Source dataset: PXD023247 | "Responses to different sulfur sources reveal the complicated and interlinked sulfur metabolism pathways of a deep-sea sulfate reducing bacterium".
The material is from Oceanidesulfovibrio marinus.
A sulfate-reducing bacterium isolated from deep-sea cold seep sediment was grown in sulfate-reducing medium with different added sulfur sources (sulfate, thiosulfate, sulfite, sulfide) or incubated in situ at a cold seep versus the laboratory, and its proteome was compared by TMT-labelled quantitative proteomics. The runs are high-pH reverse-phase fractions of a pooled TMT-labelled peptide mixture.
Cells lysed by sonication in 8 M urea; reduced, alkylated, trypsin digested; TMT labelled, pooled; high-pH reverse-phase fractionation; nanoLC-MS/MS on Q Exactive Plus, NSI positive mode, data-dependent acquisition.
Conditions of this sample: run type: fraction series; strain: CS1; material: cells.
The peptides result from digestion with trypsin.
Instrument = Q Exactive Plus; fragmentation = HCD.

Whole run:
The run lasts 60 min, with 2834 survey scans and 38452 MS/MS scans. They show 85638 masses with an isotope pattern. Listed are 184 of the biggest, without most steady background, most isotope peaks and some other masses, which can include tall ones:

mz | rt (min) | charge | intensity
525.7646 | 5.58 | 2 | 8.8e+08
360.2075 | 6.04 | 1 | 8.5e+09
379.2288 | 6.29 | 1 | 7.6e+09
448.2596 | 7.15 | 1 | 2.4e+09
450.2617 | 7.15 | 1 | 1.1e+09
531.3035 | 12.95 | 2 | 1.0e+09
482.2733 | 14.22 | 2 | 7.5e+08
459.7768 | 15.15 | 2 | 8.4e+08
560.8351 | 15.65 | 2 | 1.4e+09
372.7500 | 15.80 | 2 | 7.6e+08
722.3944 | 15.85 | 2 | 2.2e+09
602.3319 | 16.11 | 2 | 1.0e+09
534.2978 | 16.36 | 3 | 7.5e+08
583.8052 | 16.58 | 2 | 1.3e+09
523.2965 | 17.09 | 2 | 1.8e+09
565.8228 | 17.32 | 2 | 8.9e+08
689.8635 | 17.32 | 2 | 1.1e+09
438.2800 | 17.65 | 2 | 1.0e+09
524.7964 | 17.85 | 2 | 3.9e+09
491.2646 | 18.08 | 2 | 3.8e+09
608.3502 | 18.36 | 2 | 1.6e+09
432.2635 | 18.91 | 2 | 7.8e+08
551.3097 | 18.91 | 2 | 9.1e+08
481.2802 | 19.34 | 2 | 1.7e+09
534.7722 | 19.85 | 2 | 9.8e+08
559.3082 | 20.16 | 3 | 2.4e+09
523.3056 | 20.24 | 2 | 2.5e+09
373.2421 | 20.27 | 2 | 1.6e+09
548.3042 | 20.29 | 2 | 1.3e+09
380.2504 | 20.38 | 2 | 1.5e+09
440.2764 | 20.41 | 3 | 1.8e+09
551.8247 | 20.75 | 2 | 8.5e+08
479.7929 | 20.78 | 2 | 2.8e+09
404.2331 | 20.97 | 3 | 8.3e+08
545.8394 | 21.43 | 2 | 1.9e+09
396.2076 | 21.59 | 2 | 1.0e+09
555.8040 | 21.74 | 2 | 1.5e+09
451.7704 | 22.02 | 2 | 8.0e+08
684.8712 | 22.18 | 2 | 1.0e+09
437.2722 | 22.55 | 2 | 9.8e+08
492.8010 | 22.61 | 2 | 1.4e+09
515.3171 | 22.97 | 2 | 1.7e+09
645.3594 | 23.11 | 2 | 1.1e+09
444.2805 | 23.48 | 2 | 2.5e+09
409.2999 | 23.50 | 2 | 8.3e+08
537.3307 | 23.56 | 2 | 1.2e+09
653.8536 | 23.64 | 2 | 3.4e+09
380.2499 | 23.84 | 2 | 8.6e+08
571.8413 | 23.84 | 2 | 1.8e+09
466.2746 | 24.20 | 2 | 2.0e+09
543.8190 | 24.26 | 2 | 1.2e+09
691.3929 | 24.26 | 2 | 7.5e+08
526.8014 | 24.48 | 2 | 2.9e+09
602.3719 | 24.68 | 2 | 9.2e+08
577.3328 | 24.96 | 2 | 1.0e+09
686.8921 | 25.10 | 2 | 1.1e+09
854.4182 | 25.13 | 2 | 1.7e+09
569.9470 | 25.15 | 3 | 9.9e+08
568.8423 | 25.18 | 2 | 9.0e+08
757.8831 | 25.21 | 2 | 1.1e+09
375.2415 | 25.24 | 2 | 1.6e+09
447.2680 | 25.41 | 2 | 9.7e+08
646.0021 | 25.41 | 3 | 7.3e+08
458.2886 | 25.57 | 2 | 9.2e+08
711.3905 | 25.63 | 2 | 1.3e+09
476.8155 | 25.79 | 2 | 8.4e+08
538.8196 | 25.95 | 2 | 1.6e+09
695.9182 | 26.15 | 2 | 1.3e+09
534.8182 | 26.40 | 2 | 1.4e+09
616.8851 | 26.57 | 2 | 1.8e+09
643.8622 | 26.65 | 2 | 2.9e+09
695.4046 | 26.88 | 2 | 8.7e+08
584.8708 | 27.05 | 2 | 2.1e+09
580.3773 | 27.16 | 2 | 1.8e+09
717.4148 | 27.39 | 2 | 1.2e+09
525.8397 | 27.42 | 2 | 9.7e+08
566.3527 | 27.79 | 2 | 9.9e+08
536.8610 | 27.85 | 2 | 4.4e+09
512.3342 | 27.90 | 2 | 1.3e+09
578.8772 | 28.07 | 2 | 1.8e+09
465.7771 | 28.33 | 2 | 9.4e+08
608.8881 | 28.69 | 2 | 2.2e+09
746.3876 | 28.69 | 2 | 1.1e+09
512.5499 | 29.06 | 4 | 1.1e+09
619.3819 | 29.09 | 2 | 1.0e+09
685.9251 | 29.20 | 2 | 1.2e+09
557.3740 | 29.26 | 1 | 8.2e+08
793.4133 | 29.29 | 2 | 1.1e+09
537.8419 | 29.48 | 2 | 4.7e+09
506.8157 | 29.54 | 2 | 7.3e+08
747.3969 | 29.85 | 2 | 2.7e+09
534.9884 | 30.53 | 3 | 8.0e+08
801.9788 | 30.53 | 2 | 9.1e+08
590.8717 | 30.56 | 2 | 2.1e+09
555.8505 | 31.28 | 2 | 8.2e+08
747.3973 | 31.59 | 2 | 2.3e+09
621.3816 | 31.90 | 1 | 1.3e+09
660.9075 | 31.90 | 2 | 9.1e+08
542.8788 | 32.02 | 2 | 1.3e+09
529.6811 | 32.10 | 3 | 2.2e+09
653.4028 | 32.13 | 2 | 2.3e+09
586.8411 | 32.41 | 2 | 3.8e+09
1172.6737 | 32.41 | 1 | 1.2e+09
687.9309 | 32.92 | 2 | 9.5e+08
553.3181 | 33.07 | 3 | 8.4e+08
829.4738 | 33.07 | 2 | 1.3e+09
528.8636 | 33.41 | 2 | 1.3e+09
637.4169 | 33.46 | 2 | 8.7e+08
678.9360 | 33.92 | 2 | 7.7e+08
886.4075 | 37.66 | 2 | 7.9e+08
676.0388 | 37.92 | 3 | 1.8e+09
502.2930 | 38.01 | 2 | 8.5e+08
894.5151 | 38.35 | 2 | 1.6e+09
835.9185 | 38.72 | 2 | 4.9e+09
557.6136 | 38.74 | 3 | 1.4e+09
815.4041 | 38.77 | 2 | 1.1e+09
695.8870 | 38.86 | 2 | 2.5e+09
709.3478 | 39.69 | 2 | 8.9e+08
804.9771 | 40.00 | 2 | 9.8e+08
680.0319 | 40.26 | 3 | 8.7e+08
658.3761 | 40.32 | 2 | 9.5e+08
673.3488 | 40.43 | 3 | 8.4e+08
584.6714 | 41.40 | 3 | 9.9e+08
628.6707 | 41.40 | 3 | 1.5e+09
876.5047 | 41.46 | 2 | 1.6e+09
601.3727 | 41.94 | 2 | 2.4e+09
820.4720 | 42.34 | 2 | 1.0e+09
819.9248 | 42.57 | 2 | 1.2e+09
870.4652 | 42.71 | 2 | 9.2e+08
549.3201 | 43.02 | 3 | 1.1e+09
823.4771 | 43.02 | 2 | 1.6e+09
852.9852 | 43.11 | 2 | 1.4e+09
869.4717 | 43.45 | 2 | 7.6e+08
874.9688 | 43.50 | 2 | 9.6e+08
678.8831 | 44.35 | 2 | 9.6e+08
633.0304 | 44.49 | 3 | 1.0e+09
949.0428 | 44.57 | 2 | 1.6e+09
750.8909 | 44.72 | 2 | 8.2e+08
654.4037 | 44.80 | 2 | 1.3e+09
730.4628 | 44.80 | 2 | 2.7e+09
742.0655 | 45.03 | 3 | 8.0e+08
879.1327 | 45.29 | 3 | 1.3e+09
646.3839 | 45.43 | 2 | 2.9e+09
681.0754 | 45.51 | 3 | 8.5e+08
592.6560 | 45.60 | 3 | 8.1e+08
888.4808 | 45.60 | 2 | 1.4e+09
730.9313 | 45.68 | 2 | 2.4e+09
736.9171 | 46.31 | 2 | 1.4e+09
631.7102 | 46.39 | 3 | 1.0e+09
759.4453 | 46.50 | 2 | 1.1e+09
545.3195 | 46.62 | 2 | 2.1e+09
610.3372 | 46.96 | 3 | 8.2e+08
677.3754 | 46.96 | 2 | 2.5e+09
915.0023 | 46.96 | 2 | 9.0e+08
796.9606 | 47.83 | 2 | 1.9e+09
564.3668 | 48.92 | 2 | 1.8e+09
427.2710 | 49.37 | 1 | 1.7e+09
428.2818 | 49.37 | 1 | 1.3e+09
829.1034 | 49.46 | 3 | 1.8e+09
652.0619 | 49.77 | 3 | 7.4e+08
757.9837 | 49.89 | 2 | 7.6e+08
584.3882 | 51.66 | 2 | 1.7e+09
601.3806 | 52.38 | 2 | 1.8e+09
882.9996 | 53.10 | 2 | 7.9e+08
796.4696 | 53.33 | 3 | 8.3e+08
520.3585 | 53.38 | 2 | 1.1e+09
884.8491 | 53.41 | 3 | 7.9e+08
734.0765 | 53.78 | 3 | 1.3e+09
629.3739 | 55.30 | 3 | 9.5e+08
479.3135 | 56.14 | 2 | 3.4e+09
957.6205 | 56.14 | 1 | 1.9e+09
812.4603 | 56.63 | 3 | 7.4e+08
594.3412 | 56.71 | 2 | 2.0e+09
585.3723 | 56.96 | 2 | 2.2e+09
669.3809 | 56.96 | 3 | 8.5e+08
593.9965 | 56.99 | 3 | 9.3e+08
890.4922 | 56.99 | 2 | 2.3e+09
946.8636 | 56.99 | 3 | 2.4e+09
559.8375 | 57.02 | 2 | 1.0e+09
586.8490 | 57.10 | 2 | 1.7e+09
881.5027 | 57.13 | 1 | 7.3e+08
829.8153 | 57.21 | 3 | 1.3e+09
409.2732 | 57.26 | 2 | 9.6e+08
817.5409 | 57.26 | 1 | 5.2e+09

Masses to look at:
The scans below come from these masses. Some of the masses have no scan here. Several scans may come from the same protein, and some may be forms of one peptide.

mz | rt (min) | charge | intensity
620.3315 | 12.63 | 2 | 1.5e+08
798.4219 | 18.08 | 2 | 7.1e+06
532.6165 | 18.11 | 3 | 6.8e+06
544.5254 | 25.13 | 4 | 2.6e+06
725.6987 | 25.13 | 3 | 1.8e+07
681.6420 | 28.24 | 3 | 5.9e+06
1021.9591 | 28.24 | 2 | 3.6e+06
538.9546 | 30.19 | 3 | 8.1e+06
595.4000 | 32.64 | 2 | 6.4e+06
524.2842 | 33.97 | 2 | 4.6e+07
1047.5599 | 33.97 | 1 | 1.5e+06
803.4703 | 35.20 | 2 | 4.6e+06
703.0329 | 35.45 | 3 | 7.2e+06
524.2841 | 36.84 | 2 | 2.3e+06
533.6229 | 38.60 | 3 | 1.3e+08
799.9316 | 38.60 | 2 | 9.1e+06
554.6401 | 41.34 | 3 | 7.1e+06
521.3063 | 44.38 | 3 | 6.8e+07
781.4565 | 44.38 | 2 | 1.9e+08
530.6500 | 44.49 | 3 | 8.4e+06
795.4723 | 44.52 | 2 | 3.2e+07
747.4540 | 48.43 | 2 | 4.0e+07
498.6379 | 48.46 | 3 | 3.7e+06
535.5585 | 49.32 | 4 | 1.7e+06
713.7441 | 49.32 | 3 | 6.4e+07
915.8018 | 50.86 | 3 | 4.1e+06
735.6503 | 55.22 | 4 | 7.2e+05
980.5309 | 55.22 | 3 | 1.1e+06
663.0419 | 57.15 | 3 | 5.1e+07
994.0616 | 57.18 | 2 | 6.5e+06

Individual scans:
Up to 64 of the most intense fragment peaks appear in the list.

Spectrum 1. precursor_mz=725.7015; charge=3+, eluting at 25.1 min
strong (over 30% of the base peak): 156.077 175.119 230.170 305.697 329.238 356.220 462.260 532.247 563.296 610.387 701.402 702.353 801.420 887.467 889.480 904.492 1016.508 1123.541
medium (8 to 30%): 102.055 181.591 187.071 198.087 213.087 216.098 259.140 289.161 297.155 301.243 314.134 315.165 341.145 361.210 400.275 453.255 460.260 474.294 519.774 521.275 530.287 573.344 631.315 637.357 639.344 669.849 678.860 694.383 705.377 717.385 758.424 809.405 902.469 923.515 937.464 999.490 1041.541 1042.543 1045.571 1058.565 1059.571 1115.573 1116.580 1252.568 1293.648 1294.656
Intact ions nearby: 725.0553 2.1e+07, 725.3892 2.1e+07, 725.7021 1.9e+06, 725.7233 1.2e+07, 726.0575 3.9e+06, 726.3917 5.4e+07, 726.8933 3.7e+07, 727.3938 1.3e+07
What each peak is: 156.08 -> y1 +H | 610.39 -> y3 +PK[+229.1629] | 305.70 -> y3²⁺ | 356.22 -> y4²⁺ +T | 923.52 -> y6 +PD | 462.26 -> y6²⁺ | 519.77 -> y7²⁺ +D | 361.21 -> b1 +[+229.1629]-M | 474.29 -> b2 +I | 637.36 -> b3 +Y | 694.38 -> b4 +G | 809.41 -> b5 +D | 937.46 -> b6 +Q | 1252.57 -> b9 +AED | 453.26 -> y6-H2O²⁺ | 314.13 -> int PDT | 102.06 -> imm. E | 230.17 -> whole tag
Best hit: [+229.1629]-MIYGDQAEDPDTPK[+229.1629]H
Match confidence: very strong
Source protein: RsbT co-antagonist protein RsbRD N-terminal domain-containing protein (DQK91_17330, A0A6P1ZC14)
Further peaks fit a co-eluting peptide: [+229.1629]-VASSTVDGVMTR [z=2] - 175.12 -> y1 | 400.28 -> b2 | 563.30 -> y5 | 889.48 -> b7 | 1045.57 -> b9 | 1123.54 -> y11

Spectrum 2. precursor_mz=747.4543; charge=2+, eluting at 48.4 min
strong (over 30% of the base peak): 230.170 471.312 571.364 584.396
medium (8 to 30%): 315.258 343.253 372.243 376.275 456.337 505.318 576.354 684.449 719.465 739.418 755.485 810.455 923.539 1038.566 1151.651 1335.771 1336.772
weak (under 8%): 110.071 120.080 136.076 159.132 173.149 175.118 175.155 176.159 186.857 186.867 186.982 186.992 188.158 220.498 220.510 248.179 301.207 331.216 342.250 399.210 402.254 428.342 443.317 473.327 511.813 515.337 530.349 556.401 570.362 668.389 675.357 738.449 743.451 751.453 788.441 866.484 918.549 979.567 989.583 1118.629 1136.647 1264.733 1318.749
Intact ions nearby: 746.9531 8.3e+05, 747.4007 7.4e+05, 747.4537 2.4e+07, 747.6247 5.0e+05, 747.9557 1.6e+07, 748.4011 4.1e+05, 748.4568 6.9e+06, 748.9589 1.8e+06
What each peak is: 376.28 -> y1 +K[+229.1629] | 505.32 -> y2 +E | 576.35 -> y3 +A | 739.42 -> y4 +Y | 810.46 -> y5 +A | 923.54 -> y6 +L | 1038.57 -> y7 +D | 1151.65 -> y8 +L | 343.25 -> b1 +[+229.1629]-L | 456.34 -> b2 +L | 571.36 -> b3 +D | 684.45 -> b4 +L | 755.49 -> b5 +A | 918.55 -> b6 +Y | 989.58 -> b7 +A | 1118.63 -> b8 +E | 315.26 -> a1 | 428.34 -> a2 | 738.45 -> precursor-H2O²⁺ | 136.08 -> imm. Y | 230.17 -> whole tag
Best hit: [+229.1629]-LLDLAYAEK[+229.1629]
Match confidence: very strong
Source protein: a variant or close relative of Heterodisulfide reductase subunit B (E8L03_07130, A0ABX6NER2)
Further peaks fit a co-eluting peptide: [+229.1629]-TAIIDFVEK[+229.1629] [z=2] - 402.25 -> b2 | 515.34 -> b3 | 743.45 -> b5 | 751.45 -> y4 | 866.48 -> y5 | 979.57 -> y6

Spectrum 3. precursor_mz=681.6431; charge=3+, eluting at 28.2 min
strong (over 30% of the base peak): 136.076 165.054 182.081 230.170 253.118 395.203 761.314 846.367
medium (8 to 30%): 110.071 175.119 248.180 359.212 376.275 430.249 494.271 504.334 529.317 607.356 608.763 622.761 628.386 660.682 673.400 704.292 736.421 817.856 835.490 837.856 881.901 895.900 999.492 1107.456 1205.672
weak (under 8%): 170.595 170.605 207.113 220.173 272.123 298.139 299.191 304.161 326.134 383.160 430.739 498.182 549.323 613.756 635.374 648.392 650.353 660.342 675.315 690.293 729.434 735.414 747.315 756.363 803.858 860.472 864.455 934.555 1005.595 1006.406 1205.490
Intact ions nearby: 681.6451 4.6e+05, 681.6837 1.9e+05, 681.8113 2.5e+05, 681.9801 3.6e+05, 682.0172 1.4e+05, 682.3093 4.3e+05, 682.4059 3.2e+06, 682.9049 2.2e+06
What each peak is: 182.08 -> y1 +Y | 253.12 -> y2 +A | 675.32 -> b4 | 1006.41 -> b7 +C[+57.0215]GN | 1107.46 -> b8 +T | 622.76 -> b9²⁺ +H | 704.29 -> b10²⁺ +Y | 761.31 -> b11²⁺ +N | 817.86 -> b12²⁺ +L | 846.37 -> b13²⁺ +G | 895.90 -> b14²⁺ +V | 613.76 -> b9-H2O²⁺ | 837.86 -> b13-NH3²⁺ | 110.07 -> imm. H | 136.08 -> imm. Y | 230.17 -> whole tag
Best hit: [+229.1629]-DNSEC[+57.0215]GNTHYNLGVAY
Match confidence: very strong
Source protein: Tetratricopeptide repeat protein (DQK91_19610, A0A6P1ZFD9)

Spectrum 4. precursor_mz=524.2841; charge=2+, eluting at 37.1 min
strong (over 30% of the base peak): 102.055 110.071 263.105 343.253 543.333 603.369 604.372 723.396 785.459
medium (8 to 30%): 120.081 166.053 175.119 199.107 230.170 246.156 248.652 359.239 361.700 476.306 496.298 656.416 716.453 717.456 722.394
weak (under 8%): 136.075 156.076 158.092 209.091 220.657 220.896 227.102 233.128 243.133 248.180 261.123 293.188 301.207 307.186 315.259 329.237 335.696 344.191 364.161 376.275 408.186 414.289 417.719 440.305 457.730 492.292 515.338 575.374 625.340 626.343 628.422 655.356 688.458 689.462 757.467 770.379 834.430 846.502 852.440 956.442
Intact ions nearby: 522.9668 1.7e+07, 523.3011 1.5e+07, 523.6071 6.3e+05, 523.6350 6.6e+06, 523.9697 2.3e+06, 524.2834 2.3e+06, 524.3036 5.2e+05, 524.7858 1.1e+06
What each peak is: 166.05 -> y1 +M[+15.9949] | 263.11 -> y2 +P | 301.21 -> b1 +[+229.1629]-A | 414.29 -> b2 +L | 543.33 -> b3 +E | 656.42 -> b4 +I | 785.46 -> b5 +E | 199.11 -> y2-CH4SO | 515.34 -> a3 | 628.42 -> a4 | 757.47 -> a5 | 102.06 -> imm. E | 230.17 -> whole tag
Best hit: [+229.1629]-ALEIEPM[+15.9949]
Match confidence: very strong
Source protein: Tetratricopeptide repeat protein (DQK91_19610, A0A6P1ZFD9)

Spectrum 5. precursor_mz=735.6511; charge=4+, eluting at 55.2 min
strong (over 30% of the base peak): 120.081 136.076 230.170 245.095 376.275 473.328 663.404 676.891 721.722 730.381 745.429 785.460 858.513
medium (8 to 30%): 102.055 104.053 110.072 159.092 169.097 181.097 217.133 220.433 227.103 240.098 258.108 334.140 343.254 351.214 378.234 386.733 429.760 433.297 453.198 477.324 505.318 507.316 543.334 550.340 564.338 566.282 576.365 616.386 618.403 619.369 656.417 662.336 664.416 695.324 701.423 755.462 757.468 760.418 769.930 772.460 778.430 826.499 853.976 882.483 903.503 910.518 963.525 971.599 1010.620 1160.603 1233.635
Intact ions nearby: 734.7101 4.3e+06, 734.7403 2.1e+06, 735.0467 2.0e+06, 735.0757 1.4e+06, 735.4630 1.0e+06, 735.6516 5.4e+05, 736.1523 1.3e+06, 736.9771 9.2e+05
Relative to scan 4, this peptide measures about 1892.02 Da heavier. Shared peaks include that scan's b3, b4 and b5.
What each peak is: 376.28 -> y1 +K[+229.1629] | 505.32 -> y2 +E | 618.40 -> y3 +L | 755.46 -> y4 +H | 378.23 -> y4²⁺ | 826.50 -> y5 +A | 1010.62 -> y7 +AL | 676.89 -> y10²⁺ +N[+0.9840]NL | 769.93 -> y11²⁺ +W | 853.98 -> y13²⁺ +PA | 882.48 -> y14²⁺ +G | 543.33 -> b3 +[+229.1629]-ALE | 656.42 -> b4 +I | 785.46 -> b5 +E | 1233.64 -> b9 | 757.47 -> a5 | 102.06 -> imm. E | 104.05 -> imm. M | 110.07 -> imm. H | 120.08 -> imm. F | 159.09 -> imm. W | 230.17 -> whole tag
Best hit: [+229.1629]-ALEIEPM[+15.9949]FGPAWN[+0.9840]NLALAHLEK[+229.1629]
Match confidence: moderate
Next best: [+229.1629]-ALEIEPM[+15.9949]FGPAWNN[+0.9840]LALAHLEK[+229.1629] - very weak
Source protein: Tetratricopeptide repeat protein (DQK91_19610, A0A6P1ZFD9)

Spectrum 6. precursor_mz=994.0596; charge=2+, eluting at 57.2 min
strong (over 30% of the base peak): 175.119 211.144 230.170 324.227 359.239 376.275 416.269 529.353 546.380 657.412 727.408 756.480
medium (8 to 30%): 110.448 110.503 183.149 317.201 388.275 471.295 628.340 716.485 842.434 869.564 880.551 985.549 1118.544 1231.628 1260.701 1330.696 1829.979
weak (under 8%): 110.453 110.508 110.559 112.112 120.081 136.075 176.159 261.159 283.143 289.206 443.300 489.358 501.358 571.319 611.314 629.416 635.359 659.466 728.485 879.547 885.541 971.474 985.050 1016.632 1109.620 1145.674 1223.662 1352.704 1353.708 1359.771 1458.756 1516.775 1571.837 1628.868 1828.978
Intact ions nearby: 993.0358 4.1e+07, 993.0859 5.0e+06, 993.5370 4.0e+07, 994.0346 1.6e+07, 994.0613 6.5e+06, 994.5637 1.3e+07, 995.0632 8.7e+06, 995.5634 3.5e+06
What each peak is: 175.12 -> y1 +R | 359.24 -> y3 +AI | 571.32 -> y5 +PD | 628.34 -> y6 +G | 727.41 -> y7 +V | 842.43 -> y8 +D | 971.47 -> y9 +E | 1118.54 -> y10 +F | 1231.63 -> y11 +I | 1330.70 -> y12 +V | 1458.76 -> y13 +Q | 1571.84 -> y14 +L | 317.20 -> b1 +[+229.1629]-S | 416.27 -> b2 +V | 529.35 -> b3 +L | 657.41 -> b4 +Q | 756.48 -> b5 +V | 869.56 -> b6 +I | 1016.63 -> b7 +F | 1145.67 -> b8 +E | 1260.70 -> b9 +D | 1359.77 -> b10 +V | 1628.87 -> b13 +GPD | 611.31 -> y6-NH3 | 289.21 -> a1 | 388.28 -> a2 | 501.36 -> a3 | 629.42 -> a4 | 728.49 -> a5 | 985.05 -> precursor-H2O²⁺ | 985.55 -> precursor-NH3²⁺ | 261.16 -> int IF | 120.08 -> imm. F | 230.17 -> whole tag
Best hit: [+229.1629]-SVLQVIFEDVGPDAIR
Match confidence: very strong
Source protein: Heterodisulfide reductase subunit B (E8L03_07130, A0ABX6NER2)

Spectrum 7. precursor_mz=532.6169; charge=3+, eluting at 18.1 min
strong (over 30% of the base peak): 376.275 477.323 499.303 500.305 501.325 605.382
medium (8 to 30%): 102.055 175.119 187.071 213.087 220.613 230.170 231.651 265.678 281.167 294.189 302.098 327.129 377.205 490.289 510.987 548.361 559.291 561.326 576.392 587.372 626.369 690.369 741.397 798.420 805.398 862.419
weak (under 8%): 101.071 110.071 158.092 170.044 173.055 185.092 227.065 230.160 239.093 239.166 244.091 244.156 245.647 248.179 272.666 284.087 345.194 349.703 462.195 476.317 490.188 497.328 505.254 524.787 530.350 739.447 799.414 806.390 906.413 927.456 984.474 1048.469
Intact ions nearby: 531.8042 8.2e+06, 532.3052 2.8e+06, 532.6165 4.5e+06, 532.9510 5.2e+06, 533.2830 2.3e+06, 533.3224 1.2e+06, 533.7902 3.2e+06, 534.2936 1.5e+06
What each peak is: 376.28 -> y1 +K[+229.1629] | 477.32 -> y2 +T | 239.17 -> y2²⁺ | 548.36 -> y3 +A | 605.38 -> y4 +G | 377.21 -> b1 +[+229.1629]-M[+15.9949] | 490.29 -> b2 +I | 561.33 -> b3 +A | 690.37 -> b4 +E | 805.40 -> b5 +D | 862.42 -> b6 +G | 230.16 -> y2-H2O²⁺ | 530.35 -> y3-H2O | 265.68 -> y3-H2O²⁺ | 587.37 -> y4-H2O | 294.19 -> y4-H2O²⁺ | 497.33 -> b3-CH4SO | 626.37 -> b4-CH4SO | 741.40 -> b5-CH4SO | 927.46 -> b7-CH4SO | 798.42 -> precursor²⁺ | 173.06 -> int DG | 187.07 -> int GE | 244.09 -> int GEG | 284.09 -> int EDG-H2O | 302.10 -> int EDG | 102.06 -> imm. E | 230.17 -> whole tag
Best hit: [+229.1629]-M[+15.9949]IAEDGEGATK[+229.1629]
Match confidence: very strong
Source protein: Arginine biosynthesis bifunctional protein ArgJ (argJ, A0ABX6NF04)

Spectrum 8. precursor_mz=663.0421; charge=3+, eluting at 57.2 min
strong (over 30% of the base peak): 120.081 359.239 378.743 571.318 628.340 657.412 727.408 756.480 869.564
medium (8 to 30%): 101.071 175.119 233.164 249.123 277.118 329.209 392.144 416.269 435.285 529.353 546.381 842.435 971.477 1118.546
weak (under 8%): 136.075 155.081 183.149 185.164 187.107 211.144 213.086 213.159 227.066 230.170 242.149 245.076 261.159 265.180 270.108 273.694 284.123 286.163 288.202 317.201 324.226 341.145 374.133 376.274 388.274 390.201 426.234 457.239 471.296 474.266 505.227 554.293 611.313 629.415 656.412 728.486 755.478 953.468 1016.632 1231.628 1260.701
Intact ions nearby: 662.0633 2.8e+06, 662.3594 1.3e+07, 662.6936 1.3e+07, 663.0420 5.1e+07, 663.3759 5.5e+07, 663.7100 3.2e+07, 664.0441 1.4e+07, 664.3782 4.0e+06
Same neutral mass as scan 6, at another charge and at about the same time. Recurring here: scan 6's y3, y5, y6, y7, y8, y9, y10 and y11.
What each peak is: 175.12 -> y1 +R | 288.20 -> y2 +I | 359.24 -> y3 +A | 474.27 -> y4 +D | 571.32 -> y5 +P | 286.16 -> y5²⁺ | 628.34 -> y6 +G | 727.41 -> y7 +V | 842.44 -> y8 +D | 971.48 -> y9 +E | 1118.55 -> y10 +F | 1231.63 -> y11 +I | 317.20 -> b1 +[+229.1629]-S | 416.27 -> b2 +V | 529.35 -> b3 +L | 657.41 -> b4 +Q | 756.48 -> b5 +V | 869.56 -> b6 +I | 1016.63 -> b7 +F | 1260.70 -> b9 +ED | 457.24 -> y4-NH3 | 554.29 -> y5-NH3 | 611.31 -> y6-NH3 | 953.47 -> y9-H2O | 388.27 -> a2 | 629.42 -> a4 | 728.49 -> a5 | 155.08 -> int GP | 185.16 -> int VL-CO | 213.09 -> int PD | 213.16 -> int VL | 227.07 -> int ED-H2O | 233.16 -> int IF-CO | 242.15 -> int LQ | 245.08 -> int ED | 249.12 -> int FE-CO | 261.16 -> int IF | 270.11 -> int GPD | 277.12 -> int FE | 284.12 -> int PDA | 341.15 -> int GPDA | 374.13 -> int FED-H2O | 390.20 -> int IFE | 392.14 -> int FED | 505.23 -> int IFED | 101.07 -> imm. Q | 120.08 -> imm. F | 230.17 -> whole tag
Best hit: [+229.1629]-SVLQVIFEDVGPDAIR
Match confidence: very strong
Source protein: Heterodisulfide reductase subunit B (E8L03_07130, A0ABX6NER2)

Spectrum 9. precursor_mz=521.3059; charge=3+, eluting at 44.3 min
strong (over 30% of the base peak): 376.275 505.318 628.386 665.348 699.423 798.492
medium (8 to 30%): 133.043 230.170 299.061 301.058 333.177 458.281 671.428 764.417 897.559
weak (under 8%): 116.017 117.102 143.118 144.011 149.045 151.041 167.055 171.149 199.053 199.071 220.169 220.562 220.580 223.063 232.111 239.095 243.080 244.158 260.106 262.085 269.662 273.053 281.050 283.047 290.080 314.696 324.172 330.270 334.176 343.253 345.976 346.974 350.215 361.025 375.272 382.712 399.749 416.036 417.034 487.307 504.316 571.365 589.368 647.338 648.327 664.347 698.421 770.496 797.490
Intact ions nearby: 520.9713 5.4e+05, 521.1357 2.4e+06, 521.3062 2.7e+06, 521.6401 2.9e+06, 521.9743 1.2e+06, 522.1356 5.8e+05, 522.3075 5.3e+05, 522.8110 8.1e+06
What each peak is: 376.28 -> y1 +K[+229.1629] | 505.32 -> y2 +E | 665.35 -> y3 +C[+57.0215] | 333.18 -> y3²⁺ | 764.42 -> y4 +V | 382.71 -> y4²⁺ | 343.25 -> b1 +[+229.1629]-L | 458.28 -> b2 +D | 571.37 -> b3 +L | 628.39 -> b4 +G | 699.42 -> b5 +A | 798.49 -> b6 +V | 897.56 -> b7 +V | 487.31 -> y2-H2O | 244.16 -> y2-H2O²⁺ | 647.34 -> y3-H2O | 648.33 -> y3-NH3 | 324.17 -> y3-H2O²⁺ | 671.43 -> a5 | 770.50 -> a6 | 232.11 -> int VC[+57.0215]-CO | 260.11 -> int VC[+57.0215] | 262.09 -> int C[+57.0215]E-CO | 290.08 -> int C[+57.0215]E | 133.04 -> imm. C(cam) | 230.17 -> whole tag
Best hit: [+229.1629]-LDLGAVVC[+57.0215]EK[+229.1629]
Match confidence: very strong
Source protein: Arginine biosynthesis bifunctional protein ArgJ (argJ, A0ABX6NF04)

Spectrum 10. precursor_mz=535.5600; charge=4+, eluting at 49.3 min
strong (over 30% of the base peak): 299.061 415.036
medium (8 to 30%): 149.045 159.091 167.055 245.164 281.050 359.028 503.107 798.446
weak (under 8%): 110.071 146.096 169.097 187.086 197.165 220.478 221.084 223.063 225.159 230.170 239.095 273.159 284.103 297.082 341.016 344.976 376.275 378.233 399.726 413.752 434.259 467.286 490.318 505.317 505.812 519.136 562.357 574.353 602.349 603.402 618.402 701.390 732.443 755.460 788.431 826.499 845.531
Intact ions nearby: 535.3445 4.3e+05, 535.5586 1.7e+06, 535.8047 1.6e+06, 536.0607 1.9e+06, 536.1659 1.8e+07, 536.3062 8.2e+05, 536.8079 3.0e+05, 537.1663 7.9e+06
What each peak is: 376.28 -> y1 +K[+229.1629] | 505.32 -> y2 +E | 618.40 -> y3 +L | 755.46 -> y4 +H | 378.23 -> y4²⁺ | 826.50 -> y5 +A | 413.75 -> y5²⁺ | 505.81 -> y7²⁺ +AL | 562.36 -> y8²⁺ +L | 434.26 -> b2 +[+229.1629]-FG | 602.35 -> b4 +PA | 788.43 -> b5 +W | 574.35 -> a4 | 110.07 -> imm. H | 159.09 -> imm. W | 230.17 -> whole tag
Best hit: [+229.1629]-FGPAWNNLALAHLEK[+229.1629]
Match confidence: strong
Source protein: Tetratricopeptide repeat protein (DQK91_19610, A0A6P1ZFD9)

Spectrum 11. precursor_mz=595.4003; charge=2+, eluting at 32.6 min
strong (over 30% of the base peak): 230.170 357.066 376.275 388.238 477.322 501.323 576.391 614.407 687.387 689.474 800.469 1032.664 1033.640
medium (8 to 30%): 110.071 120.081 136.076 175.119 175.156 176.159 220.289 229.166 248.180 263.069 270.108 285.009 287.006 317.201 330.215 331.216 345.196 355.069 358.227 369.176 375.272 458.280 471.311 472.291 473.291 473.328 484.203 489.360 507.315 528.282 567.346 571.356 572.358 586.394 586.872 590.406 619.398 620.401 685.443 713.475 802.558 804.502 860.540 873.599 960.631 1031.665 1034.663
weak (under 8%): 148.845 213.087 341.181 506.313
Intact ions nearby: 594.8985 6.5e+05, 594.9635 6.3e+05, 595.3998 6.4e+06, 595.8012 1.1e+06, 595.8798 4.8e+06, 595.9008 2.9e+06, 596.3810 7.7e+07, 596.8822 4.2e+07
What each peak is: 376.28 -> y1 +K[+229.1629] | 477.32 -> y2 +T | 576.39 -> y3 +V | 689.47 -> y4 +I | 802.56 -> y5 +L | 873.60 -> y6 +A | 317.20 -> b1 +[+229.1629]-S | 388.24 -> b2 +A | 501.32 -> b3 +L | 614.41 -> b4 +I | 713.48 -> b5 +V | 473.33 -> a3 | 586.39 -> precursor-H2O²⁺ | 230.17 -> whole tag
Best hit: [+229.1629]-SALIVTK[+229.1629]
Match confidence: very strong
Source protein: NAD kinase (nadK, A0A6P1ZKF9)
Further peaks fit a co-eluting peptide: [+229.1629]-TAAVLMK[+229.1629] [z=2] - 473.29 -> b3 | 507.32 -> y2 | 572.36 -> b4 | 620.40 -> y3 | 685.44 -> b5

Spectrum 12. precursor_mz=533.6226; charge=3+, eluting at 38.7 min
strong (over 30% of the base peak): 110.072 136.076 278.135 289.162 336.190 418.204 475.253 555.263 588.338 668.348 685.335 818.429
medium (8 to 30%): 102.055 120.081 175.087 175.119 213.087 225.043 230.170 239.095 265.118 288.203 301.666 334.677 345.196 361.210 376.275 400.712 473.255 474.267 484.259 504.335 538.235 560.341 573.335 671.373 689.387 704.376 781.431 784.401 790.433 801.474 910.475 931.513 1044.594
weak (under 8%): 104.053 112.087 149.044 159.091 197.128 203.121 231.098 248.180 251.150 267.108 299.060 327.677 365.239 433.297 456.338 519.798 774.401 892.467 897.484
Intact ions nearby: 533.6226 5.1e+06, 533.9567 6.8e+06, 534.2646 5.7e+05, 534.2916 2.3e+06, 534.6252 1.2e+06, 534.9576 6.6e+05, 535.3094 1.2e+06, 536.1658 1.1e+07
What each peak is: 175.12 -> y1 +R | 289.16 -> y2 +N | 418.20 -> y3 +E | 555.26 -> y4 +H | 278.14 -> y4²⁺ | 668.35 -> y5 +L | 334.68 -> y5²⁺ | 781.43 -> y6 +I | 910.48 -> y7 +E | 361.21 -> b1 +[+229.1629]-M | 475.25 -> b2 +N | 588.34 -> b3 +L | 689.39 -> b4 +T | 818.43 -> b5 +E | 931.51 -> b6 +I | 1044.59 -> b7 +L | 538.24 -> y4-NH3 | 892.47 -> y7-H2O | 671.37 -> b4-H2O | 560.34 -> a3 | 790.43 -> a5 | 213.09 -> int TE-H2O | 231.10 -> int TE | 251.15 -> int LH | 267.11 -> int HE | 102.06 -> imm. E | 104.05 -> imm. M | 110.07 -> imm. H | 112.09 -> imm. R-NH3 | 230.17 -> whole tag
Best hit: [+229.1629]-MNLTEILHENR
Match confidence: very strong
Source protein: RsbT co-antagonist protein RsbRD N-terminal domain-containing protein (DQK91_17330, A0A6P1ZC14)

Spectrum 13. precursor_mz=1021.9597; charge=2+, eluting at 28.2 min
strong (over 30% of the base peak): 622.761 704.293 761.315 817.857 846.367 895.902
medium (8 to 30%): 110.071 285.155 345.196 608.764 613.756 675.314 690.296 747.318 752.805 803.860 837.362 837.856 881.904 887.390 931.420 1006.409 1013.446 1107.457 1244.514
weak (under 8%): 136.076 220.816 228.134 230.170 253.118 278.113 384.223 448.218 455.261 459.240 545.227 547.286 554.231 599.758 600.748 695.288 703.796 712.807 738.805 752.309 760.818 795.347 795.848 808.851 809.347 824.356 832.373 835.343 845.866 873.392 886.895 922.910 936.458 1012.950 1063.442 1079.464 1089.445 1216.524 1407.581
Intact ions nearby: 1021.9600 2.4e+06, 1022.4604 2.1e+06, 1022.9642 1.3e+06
The same neutral mass as scan 3, in a different charge state and at about the same time. The peaks in common include that scan's b8, b9²⁺, b10²⁺, b11²⁺, b12²⁺, b13²⁺, b14²⁺ and y2.
What each peak is: 253.12 -> y2 +AY | 936.46 -> y8 | 345.20 -> b1 +[+229.1629]-D | 459.24 -> b2 +N | 675.31 -> b4 +SE | 835.34 -> b5 +C[+57.0215] | 1006.41 -> b7 +GN | 1107.46 -> b8 +T | 1244.51 -> b9 +H | 622.76 -> b9²⁺ | 1407.58 -> b10 +Y | 704.29 -> b10²⁺ | 761.32 -> b11²⁺ +N | 817.86 -> b12²⁺ +L | 846.37 -> b13²⁺ +G | 895.90 -> b14²⁺ +V | 931.42 -> b15²⁺ +A | 1089.45 -> b8-H2O | 613.76 -> b9-H2O²⁺ | 695.29 -> b10-H2O²⁺ | 752.31 -> b11-H2O²⁺ | 752.81 -> b11-NH3²⁺ | 808.85 -> b12-H2O²⁺ | 809.35 -> b12-NH3²⁺ | 837.36 -> b13-H2O²⁺ | 837.86 -> b13-NH3²⁺ | 886.90 -> b14-H2O²⁺ | 887.39 -> b14-NH3²⁺ | 922.91 -> b15-NH3²⁺ | 1079.46 -> a8 | 1216.52 -> a9 | 1012.95 -> precursor-H2O²⁺ | 1013.45 -> precursor-NH3²⁺ | 228.13 -> int NL | 278.11 -> int YN | 285.16 -> int NLG | 384.22 -> int NLGV | 448.22 -> int YNLG | 110.07 -> imm. H | 136.08 -> imm. Y | 230.17 -> whole tag
Best hit: [+229.1629]-DNSEC[+57.0215]GNTHYNLGVAY
Match confidence: very strong
Source protein: Tetratricopeptide repeat protein (DQK91_19610, A0A6P1ZFD9)

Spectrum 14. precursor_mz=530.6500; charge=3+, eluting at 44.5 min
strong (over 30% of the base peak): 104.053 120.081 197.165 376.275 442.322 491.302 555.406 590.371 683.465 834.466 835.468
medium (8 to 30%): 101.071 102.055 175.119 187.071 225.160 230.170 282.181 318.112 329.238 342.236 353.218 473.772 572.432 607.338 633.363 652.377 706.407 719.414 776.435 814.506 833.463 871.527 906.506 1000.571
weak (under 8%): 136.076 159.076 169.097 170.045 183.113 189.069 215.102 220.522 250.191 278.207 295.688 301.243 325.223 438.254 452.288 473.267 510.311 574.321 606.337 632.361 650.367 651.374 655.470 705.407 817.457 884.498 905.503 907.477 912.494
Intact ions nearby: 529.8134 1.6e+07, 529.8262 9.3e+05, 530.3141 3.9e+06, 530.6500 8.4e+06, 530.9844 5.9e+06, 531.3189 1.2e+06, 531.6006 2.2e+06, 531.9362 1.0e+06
What each peak is: 376.28 -> y1 +K[+229.1629] | 491.30 -> y2 +D | 590.37 -> y3 +V | 295.69 -> y3²⁺ | 719.41 -> y4 +E | 776.44 -> y5 +G | 907.48 -> y6 +M | 329.24 -> b1 +[+229.1629]-V | 442.32 -> b2 +L | 555.41 -> b3 +L | 683.47 -> b4 +Q | 814.51 -> b5 +M | 871.53 -> b6 +G | 1000.57 -> b7 +E | 301.24 -> a1 | 655.47 -> a4 | 159.08 -> int GE-CO | 187.07 -> int GE | 189.07 -> int MG | 215.10 -> int VD | 318.11 -> int MGE | 101.07 -> imm. Q | 102.06 -> imm. E | 104.05 -> imm. M | 230.17 -> whole tag
Best hit: [+229.1629]-VLLQMGEVDK[+229.1629]
Match confidence: very strong
Source protein: Tetratricopeptide repeat protein (DQK91_19610, A0A6P1ZFD9)

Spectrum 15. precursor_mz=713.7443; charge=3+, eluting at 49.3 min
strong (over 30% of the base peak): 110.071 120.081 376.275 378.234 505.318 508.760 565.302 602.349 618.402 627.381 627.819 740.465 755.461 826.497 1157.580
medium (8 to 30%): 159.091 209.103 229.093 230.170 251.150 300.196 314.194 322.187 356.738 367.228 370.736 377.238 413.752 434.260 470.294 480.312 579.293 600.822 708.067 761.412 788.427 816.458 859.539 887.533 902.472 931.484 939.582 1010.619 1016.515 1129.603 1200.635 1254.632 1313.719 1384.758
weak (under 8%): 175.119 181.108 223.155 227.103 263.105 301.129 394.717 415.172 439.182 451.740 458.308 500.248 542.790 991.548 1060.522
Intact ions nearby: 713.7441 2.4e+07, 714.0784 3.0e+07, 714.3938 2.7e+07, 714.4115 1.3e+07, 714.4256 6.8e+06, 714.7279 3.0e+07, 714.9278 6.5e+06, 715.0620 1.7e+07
The same neutral mass as scan 10, at another charge and at about the same time. Recurring here: scan 10's b5, y1, y2, y3, y4, y4²⁺, y5 and y5²⁺.
What each peak is: 376.28 -> y1 +K[+229.1629] | 505.32 -> y2 +E | 618.40 -> y3 +L | 755.46 -> y4 +H | 378.23 -> y4²⁺ | 826.50 -> y5 +A | 413.75 -> y5²⁺ | 939.58 -> y6 +L | 470.29 -> y6²⁺ | 1010.62 -> y7 +A | 377.24 -> b1 +[+229.1629]-F | 434.26 -> b2 +G | 602.35 -> b4 +PA | 788.43 -> b5 +W | 902.47 -> b6 +N | 1016.52 -> b7 +N | 1129.60 -> b8 +L | 1200.64 -> b9 +A | 1313.72 -> b10 +L | 1384.76 -> b11 +A | 761.41 -> b12²⁺ +H | 708.07 -> precursor-NH3³⁺ | 181.11 -> int AH-CO | 209.10 -> int AH | 223.16 -> int HL-CO | 229.09 -> int NN | 251.15 -> int HL | 301.13 -> int WN | 322.19 -> int LAH | 415.17 -> int WNN | 110.07 -> imm. H | 120.08 -> imm. F | 159.09 -> imm. W | 230.17 -> whole tag
Best hit: [+229.1629]-FGPAWNNLALAHLEK[+229.1629]
Match confidence: very strong
Source protein: Tetratricopeptide repeat protein (DQK91_19610, A0A6P1ZFD9)

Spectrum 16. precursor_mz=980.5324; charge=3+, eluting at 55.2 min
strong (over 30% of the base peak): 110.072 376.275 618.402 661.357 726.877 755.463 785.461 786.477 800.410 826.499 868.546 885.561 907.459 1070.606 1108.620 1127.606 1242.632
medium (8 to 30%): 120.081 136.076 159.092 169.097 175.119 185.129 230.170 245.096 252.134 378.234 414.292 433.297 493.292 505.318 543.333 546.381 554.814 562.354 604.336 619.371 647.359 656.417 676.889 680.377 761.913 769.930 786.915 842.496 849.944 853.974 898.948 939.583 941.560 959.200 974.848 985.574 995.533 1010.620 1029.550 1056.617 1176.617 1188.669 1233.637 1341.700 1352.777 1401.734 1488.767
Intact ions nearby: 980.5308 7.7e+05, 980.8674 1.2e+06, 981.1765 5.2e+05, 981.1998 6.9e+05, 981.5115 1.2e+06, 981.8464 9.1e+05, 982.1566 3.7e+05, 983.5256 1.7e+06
Relative to scan 4, this peptide measures about 1892.02 Da heavier. Shared peaks include that scan's b2, b3, b4 and b5.
What each peak is: 376.28 -> y1 +K[+229.1629] | 505.32 -> y2 +E | 618.40 -> y3 +L | 755.46 -> y4 +H | 378.23 -> y4²⁺ | 826.50 -> y5 +A | 939.58 -> y6 +L | 1010.62 -> y7 +A | 562.35 -> y8²⁺ +L | 619.37 -> y9²⁺ +N | 1352.78 -> y10 +N[+0.9840] | 676.89 -> y10²⁺ | 769.93 -> y11²⁺ +W | 853.97 -> y13²⁺ +PA | 414.29 -> b2 +[+229.1629]-AL | 543.33 -> b3 +E | 656.42 -> b4 +I | 785.46 -> b5 +E | 1029.55 -> b7 +PM[+15.9949] | 1176.62 -> b8 +F | 1233.64 -> b9 +G | 1401.73 -> b11 +PA | 959.20 -> precursor-CH4SO³⁺ | 974.85 -> precursor-NH3³⁺ | 169.10 -> int PA | 185.13 -> int LA | 245.10 -> int PM[+15.9949] | 110.07 -> imm. H | 120.08 -> imm. F | 159.09 -> imm. W | 230.17 -> whole tag
Best hit: [+229.1629]-ALEIEPM[+15.9949]FGPAWN[+0.9840]NLALAHLEK[+229.1629]
Match confidence: weak
Next best: [+229.1629]-ALEIEPM[+15.9949]FGPAWNN[+0.9840]LALAHLEK[+229.1629] - very weak
Source protein: Tetratricopeptide repeat protein (DQK91_19610, A0A6P1ZFD9)

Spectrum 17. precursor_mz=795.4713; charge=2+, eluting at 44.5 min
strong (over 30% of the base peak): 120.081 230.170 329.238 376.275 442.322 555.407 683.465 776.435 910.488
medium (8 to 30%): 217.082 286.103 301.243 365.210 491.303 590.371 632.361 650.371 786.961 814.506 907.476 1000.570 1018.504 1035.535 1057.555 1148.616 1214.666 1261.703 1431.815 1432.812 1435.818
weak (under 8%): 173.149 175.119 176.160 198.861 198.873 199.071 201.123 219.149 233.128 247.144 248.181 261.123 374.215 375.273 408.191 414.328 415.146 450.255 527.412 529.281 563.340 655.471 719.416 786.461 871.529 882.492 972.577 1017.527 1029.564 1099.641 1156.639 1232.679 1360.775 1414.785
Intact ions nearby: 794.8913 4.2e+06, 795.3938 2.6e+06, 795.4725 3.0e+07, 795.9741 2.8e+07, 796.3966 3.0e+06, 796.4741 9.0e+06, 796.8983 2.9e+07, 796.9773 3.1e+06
Same neutral mass as scan 14, in a different charge state and at about the same time. The peaks in common include that scan's b6, b7, y1, y2, y3, y4, y5 and y6.
What each peak is: 376.28 -> y1 +K[+229.1629] | 491.30 -> y2 +D | 590.37 -> y3 +V | 719.42 -> y4 +E | 776.44 -> y5 +G | 907.48 -> y6 +M | 1035.54 -> y7 +Q | 1148.62 -> y8 +L | 1261.70 -> y9 +L | 329.24 -> b1 +[+229.1629]-V | 442.32 -> b2 +L | 555.41 -> b3 +L | 683.47 -> b4 +Q | 814.51 -> b5 +M | 871.53 -> b6 +G | 1000.57 -> b7 +E | 1099.64 -> b8 +V | 1214.67 -> b9 +D | 1017.53 -> y7-H2O | 1018.50 -> y7-NH3 | 301.24 -> a1 | 414.33 -> a2 | 527.41 -> a3 | 655.47 -> a4 | 972.58 -> a7 | 786.46 -> precursor-H2O²⁺ | 786.96 -> precursor-NH3²⁺ | 230.17 -> whole tag
Best hit: [+229.1629]-VLLQMGEVDK[+229.1629]
Match confidence: very strong
Source protein: Tetratricopeptide repeat protein (DQK91_19610, A0A6P1ZFD9)

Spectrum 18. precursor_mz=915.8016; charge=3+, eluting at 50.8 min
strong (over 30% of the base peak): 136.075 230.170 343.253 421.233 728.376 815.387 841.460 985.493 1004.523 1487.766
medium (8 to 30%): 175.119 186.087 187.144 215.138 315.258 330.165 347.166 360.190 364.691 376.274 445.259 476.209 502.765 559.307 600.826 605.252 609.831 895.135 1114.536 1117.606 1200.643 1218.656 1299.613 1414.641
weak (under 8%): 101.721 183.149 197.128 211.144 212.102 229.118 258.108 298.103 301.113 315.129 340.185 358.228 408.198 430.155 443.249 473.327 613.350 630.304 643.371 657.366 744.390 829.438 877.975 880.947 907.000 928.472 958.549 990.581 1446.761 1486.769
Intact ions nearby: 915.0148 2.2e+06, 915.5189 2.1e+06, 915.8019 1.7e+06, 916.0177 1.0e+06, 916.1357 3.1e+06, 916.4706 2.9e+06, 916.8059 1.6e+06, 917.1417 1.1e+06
What each peak is: 175.12 -> y1 +R | 347.17 -> y3 +GD | 476.21 -> y4 +E | 605.25 -> y5 +E | 815.39 -> y7 +PL | 408.20 -> y7²⁺ | 928.47 -> y8 +L | 985.49 -> y9 +G | 1114.54 -> y10 +E | 1299.61 -> y12 +GQ | 1414.64 -> y13 +D | 358.23 -> b1 +[+229.1629]-Q | 445.26 -> b2 +S | 613.35 -> b4 +PA | 728.38 -> b5 +D | 841.46 -> b6 +L | 1004.52 -> b7 +Y | 1117.61 -> b8 +L | 1218.66 -> b9 +T | 1446.76 -> b11 +LD | 1200.64 -> b9-H2O | 1486.77 -> b12-NH3 | 183.15 -> int LP-CO | 186.09 -> int GQ | 187.14 -> int LT-CO | 197.13 -> int LT-H2O | 211.14 -> int LP | 215.14 -> int LT | 229.12 -> int DL | 258.11 -> int QE | 301.11 -> int DGQ | 315.13 -> int GQE | 330.17 -> int TLD | 340.19 -> int PLE | 430.16 -> int DGQE | 443.25 -> int LTLD | 136.08 -> imm. Y | 230.17 -> whole tag
Best hit: [+229.1629]-QSPADLYLTLDGQEGLPLEEGDR
Match confidence: very strong
Source protein: NAD kinase (nadK, A0A6P1ZKF9)

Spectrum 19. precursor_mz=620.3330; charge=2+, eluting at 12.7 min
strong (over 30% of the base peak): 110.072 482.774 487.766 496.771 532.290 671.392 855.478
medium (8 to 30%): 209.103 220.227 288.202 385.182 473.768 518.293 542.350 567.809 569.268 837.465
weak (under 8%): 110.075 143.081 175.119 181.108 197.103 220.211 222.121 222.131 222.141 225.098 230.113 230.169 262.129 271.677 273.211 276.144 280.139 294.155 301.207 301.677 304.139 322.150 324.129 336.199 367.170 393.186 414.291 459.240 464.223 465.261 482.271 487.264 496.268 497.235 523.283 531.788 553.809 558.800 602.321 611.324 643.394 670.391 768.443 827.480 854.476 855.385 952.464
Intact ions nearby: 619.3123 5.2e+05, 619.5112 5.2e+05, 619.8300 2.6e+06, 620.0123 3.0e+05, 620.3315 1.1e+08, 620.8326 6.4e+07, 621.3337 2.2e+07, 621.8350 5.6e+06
What each peak is: 385.18 -> y4 | 569.27 -> y6 +PS | 301.21 -> b1 +[+229.1629]-A | 414.29 -> b2 +I | 542.35 -> b3 +Q | 671.39 -> b4 +E | 768.44 -> b5 +P | 855.48 -> b6 +S | 496.77 -> b7²⁺ +H | 532.29 -> b8²⁺ +A | 567.81 -> b9²⁺ +A | 230.11 -> y3-H2O | 367.17 -> y4-H2O | 837.47 -> b6-H2O | 487.77 -> b7-H2O²⁺ | 523.28 -> b8-H2O²⁺ | 558.80 -> b9-H2O²⁺ | 273.21 -> a1 | 643.39 -> a4 | 827.48 -> a6 | 611.32 -> precursor-H2O²⁺ | 143.08 -> int AA | 181.11 -> int HA-CO | 197.10 -> int SH-CO | 209.10 -> int HA | 225.10 -> int SH | 280.14 -> int HAA | 304.14 -> int PSH-H2O | 322.15 -> int PSH | 393.19 -> int PSHA | 464.22 -> int PSHAA | 110.07 -> imm. H | 230.17 -> whole tag
Best hit: [+229.1629]-AIQEPSHAAS
Match confidence: very strong
Source protein: Heterodisulfide reductase subunit B (E8L03_07130, A0ABX6NER2)

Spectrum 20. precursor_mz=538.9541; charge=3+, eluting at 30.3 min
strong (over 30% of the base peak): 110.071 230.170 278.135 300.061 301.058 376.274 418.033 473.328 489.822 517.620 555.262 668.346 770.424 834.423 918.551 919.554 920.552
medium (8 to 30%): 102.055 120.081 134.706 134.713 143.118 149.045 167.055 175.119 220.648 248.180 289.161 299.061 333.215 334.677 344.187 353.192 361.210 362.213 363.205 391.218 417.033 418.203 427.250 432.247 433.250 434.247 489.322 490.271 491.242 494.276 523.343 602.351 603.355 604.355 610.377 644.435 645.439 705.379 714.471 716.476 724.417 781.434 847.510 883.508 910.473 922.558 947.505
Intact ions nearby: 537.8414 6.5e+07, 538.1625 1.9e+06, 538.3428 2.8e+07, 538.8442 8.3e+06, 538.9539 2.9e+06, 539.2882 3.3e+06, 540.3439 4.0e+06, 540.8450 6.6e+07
Against scan 12, the neutral mass is about 15.99 Da heavier. Recurring here: that scan's y2, y3, y4, y4²⁺, y5, y5²⁺, y6 and y7. Shifted by that mass: scan 12's b4 to 705.38, b5 to 834.42, b6 to 947.51.
What each peak is: 175.12 -> y1 +R | 289.16 -> y2 +N | 418.20 -> y3 +E | 555.26 -> y4 +H | 278.14 -> y4²⁺ | 668.35 -> y5 +L | 334.68 -> y5²⁺ | 781.43 -> y6 +I | 391.22 -> y6²⁺ | 910.47 -> y7 +E | 705.38 -> b4 | 834.42 -> b5 +E | 947.51 -> b6 +I | 427.25 -> b2-CH4SO | 770.42 -> b5-CH4SO | 883.51 -> b6-CH4SO | 517.62 -> precursor-CH4SO³⁺ | 102.06 -> imm. E | 110.07 -> imm. H | 230.17 -> whole tag
Best hit: [+229.1629]-M[+15.9949]NLTEILHENR
Match confidence: very strong
Source protein: RsbT co-antagonist protein RsbRD N-terminal domain-containing protein (DQK91_17330, A0A6P1ZC14)

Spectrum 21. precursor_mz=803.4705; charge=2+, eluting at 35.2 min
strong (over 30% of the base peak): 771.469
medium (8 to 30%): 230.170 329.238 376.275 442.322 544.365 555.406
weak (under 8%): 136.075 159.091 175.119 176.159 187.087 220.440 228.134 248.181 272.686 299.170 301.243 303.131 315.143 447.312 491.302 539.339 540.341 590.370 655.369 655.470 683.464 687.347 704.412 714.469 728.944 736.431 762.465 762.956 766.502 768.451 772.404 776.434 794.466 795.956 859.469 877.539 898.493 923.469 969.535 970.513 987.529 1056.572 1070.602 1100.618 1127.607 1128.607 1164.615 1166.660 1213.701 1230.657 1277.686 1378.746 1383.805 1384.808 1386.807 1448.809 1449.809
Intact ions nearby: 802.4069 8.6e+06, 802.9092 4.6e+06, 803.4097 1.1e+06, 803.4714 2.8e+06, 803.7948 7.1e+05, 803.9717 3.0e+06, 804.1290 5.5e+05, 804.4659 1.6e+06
Against scan 14, this peptide measures about 16.00 Da heavier. Shared peaks include scan 14's b1, b2, b3, b4, y1, y2, y3 and y5. Shifted by that mass: that scan's y6 to 923.47.
What each peak is: 376.28 -> y1 +K[+229.1629] | 491.30 -> y2 +D | 590.37 -> y3 +V | 776.43 -> y5 +GE | 923.47 -> y6 +M[+15.9949] | 1164.62 -> y8 +LQ | 1277.69 -> y9 +L | 329.24 -> b1 +[+229.1629]-V | 442.32 -> b2 +L | 555.41 -> b3 +L | 683.46 -> b4 +Q | 1230.66 -> b9 | 859.47 -> y6-CH4SO | 987.53 -> y7-CH4SO | 1100.62 -> y8-CH4SO | 1213.70 -> y9-CH4SO | 766.50 -> b5-CH4SO | 1166.66 -> b9-CH4SO | 301.24 -> a1 | 655.47 -> a4 | 771.47 -> precursor-CH4SO²⁺ | 794.47 -> precursor-H2O²⁺ | 230.17 -> whole tag
Best hit: [+229.1629]-VLLQM[+15.9949]GEVDK[+229.1629]
Match confidence: very strong
Source protein: Tetratricopeptide repeat protein (DQK91_19610, A0A6P1ZFD9)

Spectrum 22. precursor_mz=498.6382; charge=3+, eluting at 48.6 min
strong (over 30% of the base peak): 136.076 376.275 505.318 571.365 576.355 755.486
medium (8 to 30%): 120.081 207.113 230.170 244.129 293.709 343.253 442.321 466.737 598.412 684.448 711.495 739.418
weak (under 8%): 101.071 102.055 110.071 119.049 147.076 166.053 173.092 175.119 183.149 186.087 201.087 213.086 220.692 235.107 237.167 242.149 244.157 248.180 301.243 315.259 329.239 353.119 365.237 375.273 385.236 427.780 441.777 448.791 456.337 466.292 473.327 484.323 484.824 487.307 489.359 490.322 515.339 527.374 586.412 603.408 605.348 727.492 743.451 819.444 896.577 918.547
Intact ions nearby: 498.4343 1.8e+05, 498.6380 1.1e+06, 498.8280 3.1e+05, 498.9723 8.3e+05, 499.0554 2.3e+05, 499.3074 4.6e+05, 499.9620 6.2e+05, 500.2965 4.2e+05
Same neutral mass as scan 2, at another charge and at about the same time. The peaks in common include that scan's b3, b4, b5, b6, y1, y2, y3 and y4.
What each peak is: 376.28 -> y1 +K[+229.1629] | 505.32 -> y2 +E | 576.36 -> y3 +A | 739.42 -> y4 +Y | 343.25 -> b1 +[+229.1629]-L | 456.34 -> b2 +L | 571.37 -> b3 +D | 684.45 -> b4 +L | 755.49 -> b5 +A | 918.55 -> b6 +Y | 487.31 -> y2-H2O | 244.16 -> y2-H2O²⁺ | 315.26 -> a1 | 727.49 -> a5 | 173.09 -> int AE-CO | 201.09 -> int AE | 207.11 -> int AY-CO | 235.11 -> int AY | 102.06 -> imm. E | 136.08 -> imm. Y | 230.17 -> whole tag
Best hit: [+229.1629]-LLDLAYAEK[+229.1629]
Match confidence: very strong
Source protein: a variant or close relative of Heterodisulfide reductase subunit B (E8L03_07130, A0ABX6NER2)

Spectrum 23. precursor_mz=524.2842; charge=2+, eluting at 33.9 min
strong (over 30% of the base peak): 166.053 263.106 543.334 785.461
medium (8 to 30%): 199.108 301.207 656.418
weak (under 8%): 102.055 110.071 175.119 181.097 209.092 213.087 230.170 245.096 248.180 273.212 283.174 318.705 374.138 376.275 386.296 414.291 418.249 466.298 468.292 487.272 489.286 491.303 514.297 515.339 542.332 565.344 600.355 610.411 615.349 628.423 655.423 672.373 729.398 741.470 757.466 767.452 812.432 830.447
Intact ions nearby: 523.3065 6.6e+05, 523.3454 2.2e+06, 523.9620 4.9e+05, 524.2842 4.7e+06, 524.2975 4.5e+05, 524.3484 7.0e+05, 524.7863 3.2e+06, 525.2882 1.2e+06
The same precursor as scan 4, but 3 min earlier. Recurring here: that scan's b1, b2, b3, b4, b5, y1 and y2.
What each peak is: 166.05 -> y1 +M[+15.9949] | 263.11 -> y2 +P | 301.21 -> b1 +[+229.1629]-A | 414.29 -> b2 +L | 543.33 -> b3 +E | 656.42 -> b4 +I | 785.46 -> b5 +E | 199.11 -> y2-CH4SO | 245.10 -> y2-H2O | 374.14 -> y3-H2O | 767.45 -> b5-H2O | 273.21 -> a1 | 386.30 -> a2 | 515.34 -> a3 | 628.42 -> a4 | 757.47 -> a5 | 102.06 -> imm. E | 230.17 -> whole tag
Best hit: [+229.1629]-ALEIEPM[+15.9949]
Match confidence: very strong
Source protein: Tetratricopeptide repeat protein (DQK91_19610, A0A6P1ZFD9)

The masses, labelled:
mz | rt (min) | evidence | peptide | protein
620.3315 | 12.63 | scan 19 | [+229.1629]-AIQEPSHAAS | Heterodisulfide reductase subunit B (A0ABX6NER2)
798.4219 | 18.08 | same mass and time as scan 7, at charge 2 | [+229.1629]-M[+15.9949]IAEDGEGATK[+229.1629] | argJ
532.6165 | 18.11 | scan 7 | [+229.1629]-M[+15.9949]IAEDGEGATK[+229.1629] | argJ
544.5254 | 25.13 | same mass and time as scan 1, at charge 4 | [+229.1629]-MIYGDQAEDPDTPK[+229.1629]H | RsbT co-antagonist protein RsbRD N-terminal domain-containing protein (A0A6P1ZC14)
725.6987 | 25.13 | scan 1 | [+229.1629]-MIYGDQAEDPDTPK[+229.1629]H | RsbT co-antagonist protein RsbRD N-terminal domain-containing protein (A0A6P1ZC14)
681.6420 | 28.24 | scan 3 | [+229.1629]-DNSEC[+57.0215]GNTHYNLGVAY | Tetratricopeptide repeat protein (A0A6P1ZFD9)
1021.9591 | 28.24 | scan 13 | [+229.1629]-DNSEC[+57.0215]GNTHYNLGVAY | Tetratricopeptide repeat protein (A0A6P1ZFD9)
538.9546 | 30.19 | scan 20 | [+229.1629]-M[+15.9949]NLTEILHENR | RsbT co-antagonist protein RsbRD N-terminal domain-containing protein (A0A6P1ZC14)
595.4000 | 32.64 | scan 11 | [+229.1629]-SALIVTK[+229.1629] | nadK
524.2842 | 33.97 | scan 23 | [+229.1629]-ALEIEPM[+15.9949] | Tetratricopeptide repeat protein (A0A6P1ZFD9)
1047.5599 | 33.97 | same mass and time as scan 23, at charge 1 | [+229.1629]-ALEIEPM[+15.9949] | Tetratricopeptide repeat protein (A0A6P1ZFD9)
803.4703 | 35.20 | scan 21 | [+229.1629]-VLLQM[+15.9949]GEVDK[+229.1629] | Tetratricopeptide repeat protein (A0A6P1ZFD9)
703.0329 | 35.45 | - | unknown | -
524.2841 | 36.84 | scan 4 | [+229.1629]-ALEIEPM[+15.9949] | Tetratricopeptide repeat protein (A0A6P1ZFD9)
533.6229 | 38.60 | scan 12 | [+229.1629]-MNLTEILHENR | RsbT co-antagonist protein RsbRD N-terminal domain-containing protein (A0A6P1ZC14)
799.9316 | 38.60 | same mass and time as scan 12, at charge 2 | [+229.1629]-MNLTEILHENR | RsbT co-antagonist protein RsbRD N-terminal domain-containing protein (A0A6P1ZC14)
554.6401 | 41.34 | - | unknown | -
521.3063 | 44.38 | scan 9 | [+229.1629]-LDLGAVVC[+57.0215]EK[+229.1629] | argJ
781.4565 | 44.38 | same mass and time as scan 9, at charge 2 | [+229.1629]-LDLGAVVC[+57.0215]EK[+229.1629] | argJ
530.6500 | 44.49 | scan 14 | [+229.1629]-VLLQMGEVDK[+229.1629] | Tetratricopeptide repeat protein (A0A6P1ZFD9)
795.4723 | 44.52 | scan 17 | [+229.1629]-VLLQMGEVDK[+229.1629] | Tetratricopeptide repeat protein (A0A6P1ZFD9)
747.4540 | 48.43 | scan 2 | [+229.1629]-LLDLAYAEK[+229.1629] | a variant or close relative of Heterodisulfide reductase subunit B (A0ABX6NER2)
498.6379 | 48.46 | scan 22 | [+229.1629]-LLDLAYAEK[+229.1629] | a variant or close relative of Heterodisulfide reductase subunit B (A0ABX6NER2)
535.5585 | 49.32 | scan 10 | [+229.1629]-FGPAWNNLALAHLEK[+229.1629] | Tetratricopeptide repeat protein (A0A6P1ZFD9)
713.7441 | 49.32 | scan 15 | [+229.1629]-FGPAWNNLALAHLEK[+229.1629] | Tetratricopeptide repeat protein (A0A6P1ZFD9)
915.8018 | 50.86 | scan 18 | [+229.1629]-QSPADLYLTLDGQEGLPLEEGDR | nadK
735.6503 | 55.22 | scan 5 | [+229.1629]-ALEIEPM[+15.9949]FGPAWN[+0.9840]NLALAHLEK[+229.1629] (site uncertain) | Tetratricopeptide repeat protein (A0A6P1ZFD9)
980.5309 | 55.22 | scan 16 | [+229.1629]-ALEIEPM[+15.9949]FGPAWN[+0.9840]NLALAHLEK[+229.1629] (site uncertain) | Tetratricopeptide repeat protein (A0A6P1ZFD9)
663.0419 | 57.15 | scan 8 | [+229.1629]-SVLQVIFEDVGPDAIR | Heterodisulfide reductase subunit B (A0ABX6NER2)
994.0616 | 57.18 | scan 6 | [+229.1629]-SVLQVIFEDVGPDAIR | Heterodisulfide reductase subunit B (A0ABX6NER2)

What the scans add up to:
- Scans 1, 12 and 20: 2 peptides of RsbT co-antagonist protein RsbRD N-terminal domain-containing protein (DQK91_17330, A0A6P1ZC14). These scans cover residues 1-11 and 165-179 of its 179 residues.
- Scans 2, 6, 8, 19 and 22: 3 peptides of Heterodisulfide reductase subunit B (E8L03_07130, A0ABX6NER2) or of its close relatives.
- Scans 3, 4, 5, 10, 13, 14, 15, 16, 17, 21 and 23: 5 peptides of Tetratricopeptide repeat protein (DQK91_19610, A0A6P1ZFD9). These scans cover residues 21-36, 103-112 and 154-175 of its 207 residues.
- Scans 7 and 9: 2 peptides of Arginine biosynthesis bifunctional protein ArgJ (argJ, A0ABX6NF04). These scans cover residues 23-32 and 264-274 of its 398 residues.
- Scans 11 and 18: 2 peptides of NAD kinase (nadK, A0A6P1ZKF9). These scans cover residues 22-28 and 254-276 of its 333 residues.